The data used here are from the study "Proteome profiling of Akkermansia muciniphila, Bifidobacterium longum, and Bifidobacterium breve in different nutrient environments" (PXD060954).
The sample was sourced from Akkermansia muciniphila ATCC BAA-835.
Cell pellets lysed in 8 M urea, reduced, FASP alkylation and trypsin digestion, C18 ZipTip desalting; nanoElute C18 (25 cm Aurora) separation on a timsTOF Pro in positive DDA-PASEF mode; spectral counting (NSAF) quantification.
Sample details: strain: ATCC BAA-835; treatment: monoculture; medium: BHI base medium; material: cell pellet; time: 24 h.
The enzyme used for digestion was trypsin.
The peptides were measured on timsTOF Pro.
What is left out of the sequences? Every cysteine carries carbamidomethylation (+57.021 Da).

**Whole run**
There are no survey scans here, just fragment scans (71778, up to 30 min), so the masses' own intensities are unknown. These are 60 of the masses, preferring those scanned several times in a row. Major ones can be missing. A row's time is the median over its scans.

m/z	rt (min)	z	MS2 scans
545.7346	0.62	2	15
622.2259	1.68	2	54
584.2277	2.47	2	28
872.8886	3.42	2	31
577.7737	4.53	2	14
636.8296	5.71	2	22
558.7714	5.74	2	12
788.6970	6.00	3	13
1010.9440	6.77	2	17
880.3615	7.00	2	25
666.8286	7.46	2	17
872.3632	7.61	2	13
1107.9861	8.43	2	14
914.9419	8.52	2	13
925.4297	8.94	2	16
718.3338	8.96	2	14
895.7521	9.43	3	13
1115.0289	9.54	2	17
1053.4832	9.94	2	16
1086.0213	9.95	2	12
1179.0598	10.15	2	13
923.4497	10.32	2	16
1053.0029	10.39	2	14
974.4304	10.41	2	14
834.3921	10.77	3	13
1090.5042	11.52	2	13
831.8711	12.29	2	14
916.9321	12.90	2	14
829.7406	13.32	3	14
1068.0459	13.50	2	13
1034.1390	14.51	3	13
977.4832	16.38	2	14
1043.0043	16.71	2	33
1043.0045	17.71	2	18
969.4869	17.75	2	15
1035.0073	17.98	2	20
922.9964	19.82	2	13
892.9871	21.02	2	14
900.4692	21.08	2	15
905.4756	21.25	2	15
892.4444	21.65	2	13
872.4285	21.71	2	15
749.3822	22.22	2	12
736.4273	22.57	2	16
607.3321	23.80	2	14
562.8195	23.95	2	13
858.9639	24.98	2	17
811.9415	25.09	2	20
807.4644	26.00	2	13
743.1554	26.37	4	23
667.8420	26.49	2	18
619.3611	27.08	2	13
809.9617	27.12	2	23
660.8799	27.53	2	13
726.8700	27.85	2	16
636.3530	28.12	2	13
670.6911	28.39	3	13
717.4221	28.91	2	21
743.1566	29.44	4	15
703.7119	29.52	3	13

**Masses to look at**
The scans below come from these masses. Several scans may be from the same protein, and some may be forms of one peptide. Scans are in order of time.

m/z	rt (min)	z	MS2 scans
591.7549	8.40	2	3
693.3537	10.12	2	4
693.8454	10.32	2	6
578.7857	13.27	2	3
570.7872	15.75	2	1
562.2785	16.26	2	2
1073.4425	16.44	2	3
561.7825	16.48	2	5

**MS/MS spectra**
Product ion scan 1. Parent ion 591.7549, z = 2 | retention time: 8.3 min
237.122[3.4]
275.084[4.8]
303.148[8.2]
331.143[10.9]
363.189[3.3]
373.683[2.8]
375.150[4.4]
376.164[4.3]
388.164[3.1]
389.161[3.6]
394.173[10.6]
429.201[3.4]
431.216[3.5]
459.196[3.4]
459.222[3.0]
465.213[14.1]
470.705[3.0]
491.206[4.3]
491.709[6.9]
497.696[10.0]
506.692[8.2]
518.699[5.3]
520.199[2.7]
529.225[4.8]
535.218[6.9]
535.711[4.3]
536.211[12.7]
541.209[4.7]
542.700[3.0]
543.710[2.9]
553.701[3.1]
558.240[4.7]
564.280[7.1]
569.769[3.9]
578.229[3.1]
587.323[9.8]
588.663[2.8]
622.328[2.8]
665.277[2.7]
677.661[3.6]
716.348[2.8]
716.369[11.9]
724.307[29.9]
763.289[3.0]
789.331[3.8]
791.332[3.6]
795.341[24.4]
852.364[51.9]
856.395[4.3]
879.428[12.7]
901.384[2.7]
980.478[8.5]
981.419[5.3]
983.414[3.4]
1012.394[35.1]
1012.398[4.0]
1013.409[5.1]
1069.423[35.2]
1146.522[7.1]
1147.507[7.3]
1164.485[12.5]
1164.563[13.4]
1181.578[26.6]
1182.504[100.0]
Fragment annotation:
y3+: 394.173
y4+: 465.213
y5+: 564.280
y6+: 724.307
y7+: 795.341
y8+: 852.364
y9+: 1012.398
y10+: 1069.423
y10++: 535.218
b3+: 331.143
b4+: 388.164
b5+: 459.196
b8+: 789.331
y3-H2O+: 376.164
y9-H2O++: 497.696
a3+: 303.148
p+: 1182.504
Candidate: IGCGACVASCK
Posterior probability: 0.99

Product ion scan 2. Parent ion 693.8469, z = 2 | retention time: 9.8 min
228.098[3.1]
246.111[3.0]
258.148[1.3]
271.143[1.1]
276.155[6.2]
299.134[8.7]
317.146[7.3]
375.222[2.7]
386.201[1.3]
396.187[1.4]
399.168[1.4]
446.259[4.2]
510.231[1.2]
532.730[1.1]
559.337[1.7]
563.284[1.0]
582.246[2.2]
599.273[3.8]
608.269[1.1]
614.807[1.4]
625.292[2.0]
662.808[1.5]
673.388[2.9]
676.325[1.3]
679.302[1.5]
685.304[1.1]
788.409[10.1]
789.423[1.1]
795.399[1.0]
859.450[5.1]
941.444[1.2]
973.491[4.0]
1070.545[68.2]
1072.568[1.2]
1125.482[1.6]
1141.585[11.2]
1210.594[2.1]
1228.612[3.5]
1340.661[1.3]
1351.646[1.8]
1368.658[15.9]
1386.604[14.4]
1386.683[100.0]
Fragment annotation:
y2+: 276.155
y3+: 375.222
y4+: 446.259
y5+: 559.337
y6+: 673.388
y7+: 788.409
y8+: 859.450
y9+: 973.491
y10+: 1070.545
y11+: 1141.585
y12+: 1228.612
y12++: 614.807
b3+: 246.111
b4+: 317.146
b7+: 599.273
b10+: 941.444
y2-H2O+: 258.148
y7-NH3++: 386.201
y12-H2O+: 1210.594
b3-H2O+: 228.098
b4-H2O+: 299.134
b5-H2O+: 396.187
b6-H2O+: 510.231
b7-NH3+: 582.246
p+: 1386.683
internal PNAN[Deamidated]NI: 625.292
Candidate: TGSAPNAN[Deamidated]NIAVEK
Posterior probability: 0.95

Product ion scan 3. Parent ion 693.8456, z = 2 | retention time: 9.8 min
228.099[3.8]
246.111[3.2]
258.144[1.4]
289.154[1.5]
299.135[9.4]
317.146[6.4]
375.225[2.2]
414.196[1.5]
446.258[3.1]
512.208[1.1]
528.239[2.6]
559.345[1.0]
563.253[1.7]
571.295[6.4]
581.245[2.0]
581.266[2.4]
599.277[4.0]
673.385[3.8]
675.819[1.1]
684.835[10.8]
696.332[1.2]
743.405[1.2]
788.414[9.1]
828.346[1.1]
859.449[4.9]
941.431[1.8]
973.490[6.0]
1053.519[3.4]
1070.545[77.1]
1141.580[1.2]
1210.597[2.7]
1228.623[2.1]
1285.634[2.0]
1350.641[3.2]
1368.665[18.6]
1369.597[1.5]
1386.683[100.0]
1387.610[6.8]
Same precursor as scan 2 and at about the same time. Shared peaks include scan 2's y5+, y6+, y7+, y8+, y9+, y10+, y11+ and y12+.
Fragment annotation:
y3+: 375.225
y4+: 446.258
y5+: 559.345
y6+: 673.385
y7+: 788.414
y8+: 859.449
y9+: 973.490
y10+: 1070.545
y11+: 1141.580
y11++: 571.295
y12+: 1228.623
y13+: 1285.634
b3+: 246.111
b4+: 317.146
b5+: 414.196
b6+: 528.239
b7+: 599.277
b9+: 828.346
b10+: 941.431
y2-H2O+: 258.144
y10-NH3+: 1053.519
y12-H2O+: 1210.597
b3-H2O+: 228.099
b4-H2O+: 299.135
b7-H2O+: 581.266
p-H2O++: 684.835
p+: 1386.683
internal PNAN[Deamidated]N: 512.208
Candidate: TGSAPNAN[Deamidated]NIAVEK
Posterior probability: 0.90
Other possibilities: TGSAPNANN[Deamidated]IAVEK (confidence 0.05)
Too few site-determining ions to place the modification firmly.

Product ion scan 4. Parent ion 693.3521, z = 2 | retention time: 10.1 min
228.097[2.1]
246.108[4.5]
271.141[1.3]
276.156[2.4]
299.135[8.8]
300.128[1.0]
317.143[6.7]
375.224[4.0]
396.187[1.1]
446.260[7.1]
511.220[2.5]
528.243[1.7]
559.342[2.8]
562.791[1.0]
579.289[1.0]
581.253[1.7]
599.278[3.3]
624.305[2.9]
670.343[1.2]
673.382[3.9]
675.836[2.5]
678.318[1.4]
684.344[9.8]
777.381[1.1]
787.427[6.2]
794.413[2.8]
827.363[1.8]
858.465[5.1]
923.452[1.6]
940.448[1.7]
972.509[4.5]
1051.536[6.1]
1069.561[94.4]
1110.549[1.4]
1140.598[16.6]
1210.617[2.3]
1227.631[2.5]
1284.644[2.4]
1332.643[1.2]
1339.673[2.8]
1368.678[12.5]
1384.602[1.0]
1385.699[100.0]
Compared with scan 3, the neutral mass is about 0.99 Da lighter. The peaks in common include that scan's b3+, b4+, b6+, b7+, y3+, y4+, y5+ and y6+. Moved by the same mass: that scan's b9+ to 827.363, b10+ to 940.448, y7+ to 787.427, y8+ to 858.465, y9+ to 972.509.
Fragment annotation:
y2+: 276.156
y3+: 375.224
y4+: 446.260
y5+: 559.342
y6+: 673.382
y7+: 787.427
y8+: 858.465
y9+: 972.509
y10+: 1069.561
y11+: 1140.598
y12+: 1227.631
y13+: 1284.644
b3+: 246.108
b4+: 317.143
b6+: 528.243
b7+: 599.278
b9+: 827.363
b10+: 940.448
b12+: 1110.549
y12-NH3+: 1210.617
b3-H2O+: 228.097
b4-H2O+: 299.135
b5-H2O+: 396.187
b6-NH3+: 511.220
p-H2O++: 684.344
p+: 1385.699
internal NAN: 300.128
internal PNANNI: 624.305
Candidate: TGSAPNANNIAVEK
Posterior probability: 0.99

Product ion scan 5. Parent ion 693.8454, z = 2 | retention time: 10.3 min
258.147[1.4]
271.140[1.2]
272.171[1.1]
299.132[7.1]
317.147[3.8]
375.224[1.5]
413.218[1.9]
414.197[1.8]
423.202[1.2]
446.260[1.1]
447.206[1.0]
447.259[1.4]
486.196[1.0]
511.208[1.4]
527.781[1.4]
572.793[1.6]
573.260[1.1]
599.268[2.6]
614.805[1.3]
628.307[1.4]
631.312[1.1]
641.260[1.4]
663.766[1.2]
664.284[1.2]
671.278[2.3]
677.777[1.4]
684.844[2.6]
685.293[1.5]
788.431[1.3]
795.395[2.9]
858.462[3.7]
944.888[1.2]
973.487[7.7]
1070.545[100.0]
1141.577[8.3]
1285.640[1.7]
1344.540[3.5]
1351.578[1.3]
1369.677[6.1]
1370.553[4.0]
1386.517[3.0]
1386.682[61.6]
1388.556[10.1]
The same precursor as scan 3 and at about the same time. A modification may sit on another residue here, which would move the fragments between the two sites. The peaks in common include scan 3's b4+, b5+, y3+, y4+, y9+, y10+, y11+ and y13+.
Fragment annotation:
y3+: 375.224
y4+: 446.260
y8+: 858.462
y9+: 973.487
y10+: 1070.545
y11+: 1141.577
y12++: 614.805
y13+: 1285.640
b4+: 317.147
b5+: 414.197
y2-H2O+: 258.147
b4-H2O+: 299.132
b6-H2O+: 511.208
p-H2O++: 684.844
p+: 1386.682
Candidate: TGSAPN[Deamidated]ANNIAVEK
Posterior probability: 0.80
Other possibilities: TGSAPNAN[Deamidated]NIAVEK (confidence 0.10); TGSAPNANN[Deamidated]IAVEK (confidence 0.10)
Too few site-determining ions to place the modification firmly.

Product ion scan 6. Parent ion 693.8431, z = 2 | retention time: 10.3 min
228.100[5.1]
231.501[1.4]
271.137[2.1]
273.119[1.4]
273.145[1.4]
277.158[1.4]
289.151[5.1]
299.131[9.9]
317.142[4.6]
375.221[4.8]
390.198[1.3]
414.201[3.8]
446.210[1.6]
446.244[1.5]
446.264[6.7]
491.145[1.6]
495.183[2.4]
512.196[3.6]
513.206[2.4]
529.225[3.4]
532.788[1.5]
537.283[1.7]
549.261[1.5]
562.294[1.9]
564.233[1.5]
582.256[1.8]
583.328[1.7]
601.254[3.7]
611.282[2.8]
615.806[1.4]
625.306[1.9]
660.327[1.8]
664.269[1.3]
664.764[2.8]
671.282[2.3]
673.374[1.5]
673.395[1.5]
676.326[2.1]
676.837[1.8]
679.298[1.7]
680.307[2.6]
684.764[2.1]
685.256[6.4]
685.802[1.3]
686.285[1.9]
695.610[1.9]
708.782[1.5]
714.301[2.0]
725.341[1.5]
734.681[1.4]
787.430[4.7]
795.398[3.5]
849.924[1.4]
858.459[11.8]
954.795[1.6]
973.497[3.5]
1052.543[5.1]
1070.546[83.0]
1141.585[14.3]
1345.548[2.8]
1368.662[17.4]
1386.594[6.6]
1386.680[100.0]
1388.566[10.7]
Same precursor as scan 3. A modification may sit on another residue here, which would move the fragments between the two sites. The peaks in common include that scan's b4+, b5+, y3+, y4+, y6+, y9+, y10+ and y11+.
Fragment annotation:
y3+: 375.221
y4+: 446.264
y6+: 673.395
y7+: 787.430
y8+: 858.459
y9+: 973.497
y10+: 1070.546
y11+: 1141.585
b4+: 317.142
b5+: 414.201
b6+: 529.225
b8+: 714.301
y10-H2O+: 1052.543
y11-H2O++: 562.294
b3-H2O+: 228.100
b4-H2O+: 299.131
b6-NH3+: 512.196
b7-H2O+: 582.256
a4+: 289.151
p+: 1386.680
Candidate: TGSAPN[Deamidated]ANNIAVEK
Posterior probability: 0.99

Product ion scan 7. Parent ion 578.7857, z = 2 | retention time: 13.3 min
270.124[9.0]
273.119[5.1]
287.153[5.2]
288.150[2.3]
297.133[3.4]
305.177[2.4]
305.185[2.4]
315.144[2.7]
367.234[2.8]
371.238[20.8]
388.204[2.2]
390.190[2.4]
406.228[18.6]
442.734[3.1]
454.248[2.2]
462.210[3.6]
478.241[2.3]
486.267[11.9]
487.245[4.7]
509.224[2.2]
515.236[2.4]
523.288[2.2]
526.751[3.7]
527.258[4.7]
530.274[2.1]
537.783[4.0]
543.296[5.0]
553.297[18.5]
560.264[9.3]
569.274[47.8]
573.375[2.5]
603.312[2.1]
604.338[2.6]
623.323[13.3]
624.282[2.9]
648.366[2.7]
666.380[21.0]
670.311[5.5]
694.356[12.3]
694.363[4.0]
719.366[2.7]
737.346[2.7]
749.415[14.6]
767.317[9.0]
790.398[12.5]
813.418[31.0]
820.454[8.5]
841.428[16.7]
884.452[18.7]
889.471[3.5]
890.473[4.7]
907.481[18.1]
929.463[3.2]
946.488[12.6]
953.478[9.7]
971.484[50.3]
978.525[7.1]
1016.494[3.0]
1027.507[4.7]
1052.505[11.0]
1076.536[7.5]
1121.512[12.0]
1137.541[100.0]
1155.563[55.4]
Fragment annotation:
y3+: 305.185
y4+: 406.228
y5+: 553.297
y6+: 666.380
y7+: 813.418
y8+: 884.452
y8++: 442.734
y9+: 971.484
b3+: 273.119
y6-H2O+: 648.366
y7-CH4SO+: 749.415
y8-CH4SO+: 820.454
y9-CH4SO+: 907.481
y9-H2O+: 953.478
y10-CH4SO+: 978.525
Candidate: NASAM[Oxidation]LFTSAK
Posterior probability: 0.99
Another precursor seems to contribute: QWFAHDPVR/2 at m/z 578.29, with b2+ 315.144, y3+ 371.238, b3+ 462.210, y4+ 486.267, y5+ 623.323, b5+ 670.311, y6+ 694.363, y7+ 841.428, y8+ 1027.507

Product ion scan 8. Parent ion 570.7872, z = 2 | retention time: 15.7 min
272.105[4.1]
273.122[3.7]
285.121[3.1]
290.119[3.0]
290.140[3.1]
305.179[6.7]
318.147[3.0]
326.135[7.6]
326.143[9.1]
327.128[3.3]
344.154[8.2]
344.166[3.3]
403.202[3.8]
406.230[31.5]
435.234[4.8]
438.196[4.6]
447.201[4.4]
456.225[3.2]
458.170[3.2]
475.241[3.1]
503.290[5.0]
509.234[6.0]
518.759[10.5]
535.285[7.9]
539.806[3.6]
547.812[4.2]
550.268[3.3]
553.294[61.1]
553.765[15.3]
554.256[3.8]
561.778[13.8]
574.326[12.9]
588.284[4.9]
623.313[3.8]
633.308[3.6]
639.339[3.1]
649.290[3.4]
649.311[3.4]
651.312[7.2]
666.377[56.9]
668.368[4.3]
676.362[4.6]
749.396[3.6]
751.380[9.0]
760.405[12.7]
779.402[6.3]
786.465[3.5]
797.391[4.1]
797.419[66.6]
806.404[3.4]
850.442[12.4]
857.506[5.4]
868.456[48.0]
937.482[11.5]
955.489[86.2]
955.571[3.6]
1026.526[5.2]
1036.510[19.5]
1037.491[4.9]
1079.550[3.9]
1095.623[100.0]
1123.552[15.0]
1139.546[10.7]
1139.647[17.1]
Relative to scan 7, the neutral mass is about 16.00 Da lighter. The peaks in common include that scan's b3+, y3+, y4+, y5+ and y6+. Moved by the same mass: scan 7's y7+ to 797.419, y8+ to 868.456, y9+ to 955.489.
Fragment annotation:
y3+: 305.179
y4+: 406.230
y5+: 553.294
y6+: 666.377
y7+: 797.419
y8+: 868.456
y9+: 955.489
y10+: 1026.526
b3+: 273.122
b4+: 344.154
b6+: 588.284
y5-H2O+: 535.285
y7-H2O+: 779.402
y8-H2O+: 850.442
y9-H2O+: 937.482
b4-H2O+: 326.143
b4-NH3+: 327.128
b5-NH3+: 458.170
p-H2O++: 561.778
internal SAML: 403.202
Candidate: NASAMLFTSAK
Posterior probability: 0.99

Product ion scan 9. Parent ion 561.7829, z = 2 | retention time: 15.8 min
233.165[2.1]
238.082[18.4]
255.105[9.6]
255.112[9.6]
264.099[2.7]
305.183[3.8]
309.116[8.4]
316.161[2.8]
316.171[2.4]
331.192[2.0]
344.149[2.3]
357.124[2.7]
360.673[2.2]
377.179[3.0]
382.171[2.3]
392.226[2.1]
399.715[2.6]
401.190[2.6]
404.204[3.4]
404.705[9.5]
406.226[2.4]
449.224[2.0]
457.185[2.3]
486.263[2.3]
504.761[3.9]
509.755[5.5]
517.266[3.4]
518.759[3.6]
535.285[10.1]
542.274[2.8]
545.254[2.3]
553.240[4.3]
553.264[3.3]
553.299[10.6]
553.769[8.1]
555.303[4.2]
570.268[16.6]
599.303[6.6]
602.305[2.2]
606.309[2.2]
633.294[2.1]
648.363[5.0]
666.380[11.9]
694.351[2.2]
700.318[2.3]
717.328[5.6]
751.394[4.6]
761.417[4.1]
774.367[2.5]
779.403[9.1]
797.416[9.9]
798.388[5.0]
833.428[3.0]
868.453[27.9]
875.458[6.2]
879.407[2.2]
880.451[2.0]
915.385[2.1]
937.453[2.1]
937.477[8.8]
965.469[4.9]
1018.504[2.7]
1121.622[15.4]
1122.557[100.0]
Compared with scan 8, the neutral mass is about 18.01 Da lighter. Shared peaks include that scan's y3+, y4+, y5+, y6+, y7+ and y8+. Shifted by that mass: that scan's b3+ to 255.112, b6+ to 570.268, y9+ to 937.477.
Fragment annotation:
y3+: 305.183
y4+: 406.226
y5+: 553.299
y6+: 666.380
y7+: 797.416
y8+: 868.453
y9+: 937.477
y10++: 504.761
b3+: 255.112
b5+: 457.185
b6+: 570.268
b7+: 717.328
y5-H2O+: 535.285
y6-H2O+: 648.363
y7-H2O+: 779.403
b3-NH3+: 238.082
b4-NH3+: 309.116
b6-NH3+: 553.240
b7-NH3+: 700.318
a6+: 542.274
p-NH3++: 553.264
p+: 1122.557
Candidate: NAS[Dehydrated]AMLFTSAK
Posterior probability: 0.90

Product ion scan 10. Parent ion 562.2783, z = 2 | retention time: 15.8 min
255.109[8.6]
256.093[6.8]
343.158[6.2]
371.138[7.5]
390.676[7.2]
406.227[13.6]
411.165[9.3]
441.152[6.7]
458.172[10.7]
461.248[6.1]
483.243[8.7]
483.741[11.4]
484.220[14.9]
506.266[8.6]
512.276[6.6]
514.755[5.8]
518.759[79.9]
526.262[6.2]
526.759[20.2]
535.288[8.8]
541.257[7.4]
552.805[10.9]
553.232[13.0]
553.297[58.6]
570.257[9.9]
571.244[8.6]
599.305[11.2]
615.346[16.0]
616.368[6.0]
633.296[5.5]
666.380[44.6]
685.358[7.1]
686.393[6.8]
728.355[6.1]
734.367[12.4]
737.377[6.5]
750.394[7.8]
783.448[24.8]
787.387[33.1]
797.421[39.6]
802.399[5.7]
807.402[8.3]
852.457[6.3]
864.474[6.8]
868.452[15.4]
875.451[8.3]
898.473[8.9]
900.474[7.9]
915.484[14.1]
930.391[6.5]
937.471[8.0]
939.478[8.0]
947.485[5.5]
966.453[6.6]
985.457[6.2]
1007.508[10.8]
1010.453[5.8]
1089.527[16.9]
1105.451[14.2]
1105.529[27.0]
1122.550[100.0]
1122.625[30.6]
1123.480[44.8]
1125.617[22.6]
Fragment annotation:
y4+: 406.227
y5+: 553.297
y6+: 666.380
y7+: 797.421
y8+: 868.452
b3+: 256.093
b5+: 458.172
b6+: 571.244
y5-H2O+: 535.288
y9-H2O+: 937.471
b5-NH3+: 441.152
Candidate: N[Ammonia-loss]ASAMLFTSAK
Posterior probability: 0.40

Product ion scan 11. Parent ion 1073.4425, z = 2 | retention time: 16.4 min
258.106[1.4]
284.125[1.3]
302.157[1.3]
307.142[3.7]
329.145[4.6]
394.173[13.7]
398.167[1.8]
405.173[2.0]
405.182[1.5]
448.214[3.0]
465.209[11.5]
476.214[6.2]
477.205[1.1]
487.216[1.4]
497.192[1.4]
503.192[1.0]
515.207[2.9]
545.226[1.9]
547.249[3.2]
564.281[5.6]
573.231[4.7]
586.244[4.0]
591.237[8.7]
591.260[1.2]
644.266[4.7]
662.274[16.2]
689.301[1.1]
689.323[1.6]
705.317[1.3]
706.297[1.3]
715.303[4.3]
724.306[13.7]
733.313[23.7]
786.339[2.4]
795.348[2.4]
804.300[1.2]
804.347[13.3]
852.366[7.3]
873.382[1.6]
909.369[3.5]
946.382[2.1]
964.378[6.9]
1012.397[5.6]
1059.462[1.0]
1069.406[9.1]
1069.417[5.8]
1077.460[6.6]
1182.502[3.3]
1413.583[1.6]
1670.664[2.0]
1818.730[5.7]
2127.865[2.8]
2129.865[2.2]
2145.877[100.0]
Against scan 1, the neutral mass is about 963.38 Da heavier. Shared peaks include that scan's y3+, y4+, y5+, y6+, y7+, y8+, y9+ and y10+.
Fragment annotation:
y2+: 307.142
y3+: 394.173
y4+: 465.209
y5+: 564.281
y6+: 724.306
y7+: 795.348
y8+: 852.366
y9+: 1012.397
y10+: 1069.417
y11+: 1182.502
y16+: 1670.664
y17++: 909.369
b3+: 258.106
b4+: 329.145
b5+: 476.214
b6+: 591.237
b7+: 662.274
b8+: 733.313
b9+: 804.347
b10+: 964.378
b11+: 1077.460
y5-NH3+: 547.249
y6-H2O+: 706.297
b6-H2O+: 573.231
b7-H2O+: 644.266
b8-H2O+: 715.303
b9-H2O+: 786.339
a5+: 448.214
a8+: 705.317
p+: 2145.877
internal DAAF: 405.173
Candidate: ADAAFDAAACIGCGACVASCK
Posterior probability: 0.99

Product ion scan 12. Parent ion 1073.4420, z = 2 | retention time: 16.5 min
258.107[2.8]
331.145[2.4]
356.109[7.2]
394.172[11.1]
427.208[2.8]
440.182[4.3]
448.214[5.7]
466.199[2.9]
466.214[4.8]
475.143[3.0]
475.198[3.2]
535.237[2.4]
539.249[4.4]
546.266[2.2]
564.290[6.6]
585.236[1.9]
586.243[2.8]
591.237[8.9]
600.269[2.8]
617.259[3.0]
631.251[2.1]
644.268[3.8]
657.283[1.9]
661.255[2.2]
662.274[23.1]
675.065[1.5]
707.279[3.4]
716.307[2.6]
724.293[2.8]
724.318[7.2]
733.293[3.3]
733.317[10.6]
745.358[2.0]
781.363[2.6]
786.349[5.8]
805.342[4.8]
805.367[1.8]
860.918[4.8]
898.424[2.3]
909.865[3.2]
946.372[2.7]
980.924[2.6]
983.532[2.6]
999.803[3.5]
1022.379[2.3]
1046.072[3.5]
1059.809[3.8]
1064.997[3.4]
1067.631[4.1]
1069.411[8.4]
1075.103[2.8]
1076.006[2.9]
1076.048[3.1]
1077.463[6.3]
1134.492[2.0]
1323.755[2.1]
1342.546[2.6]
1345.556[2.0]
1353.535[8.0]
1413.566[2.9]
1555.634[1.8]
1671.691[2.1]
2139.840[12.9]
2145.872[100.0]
Same precursor as scan 11 and at about the same time. Shared peaks include scan 11's b6+, b7+, b8+, b11+, y3+, y5+, y6+ and y10+.
Fragment annotation:
y3+: 394.172
y5+: 564.290
y6+: 724.318
y10+: 1069.411
y12+: 1342.546
y13+: 1413.566
y13++: 707.279
y15+: 1555.634
b3+: 258.107
b6+: 591.237
b7+: 662.274
b8+: 733.317
b11+: 1077.463
b12+: 1134.492
y5-H2O+: 546.266
b7-H2O+: 644.268
b9-H2O+: 786.349
b10-H2O+: 946.372
p+: 2145.872
internal CIG: 331.145
Candidate: ADAAFDAAACIGCGACVASCK
Posterior probability: 0.99

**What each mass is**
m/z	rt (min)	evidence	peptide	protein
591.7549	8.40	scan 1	IGCGACVASCK	4Fe-4S ferredoxin iron-sulfur binding domain protein (B2UQS8)
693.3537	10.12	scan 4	TGSAPNANNIAVEK	4Fe-4S ferredoxin iron-sulfur binding domain protein (B2UQS8)
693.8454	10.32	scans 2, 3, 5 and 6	TGSAPN[Deamidated]ANNIAVEK	4Fe-4S ferredoxin iron-sulfur binding domain protein (B2UQS8)
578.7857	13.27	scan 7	NASAM[Oxidation]LFTSAK	4Fe-4S ferredoxin iron-sulfur binding domain protein (B2UQS8)
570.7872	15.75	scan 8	NASAMLFTSAK	4Fe-4S ferredoxin iron-sulfur binding domain protein (B2UQS8)
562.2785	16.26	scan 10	N[Ammonia-loss]ASAMLFTSAK (only a guess)	4Fe-4S ferredoxin iron-sulfur binding domain protein (B2UQS8), if the peptide is right
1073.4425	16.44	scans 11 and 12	ADAAFDAAACIGCGACVASCK	4Fe-4S ferredoxin iron-sulfur binding domain protein (B2UQS8)
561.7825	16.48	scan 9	NAS[Dehydrated]AMLFTSAK	4Fe-4S ferredoxin iron-sulfur binding domain protein (B2UQS8)

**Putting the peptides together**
- Scans 1, 2, 3, 4, 5, 6, 7, 8, 9, 11 and 12: 4 peptides of 4Fe-4S ferredoxin iron-sulfur binding domain protein (Amuc_0984, B2UQS8). These scans cover residues 138-151 and 154-185 of its 255 residues. Scan 10 may belong here too.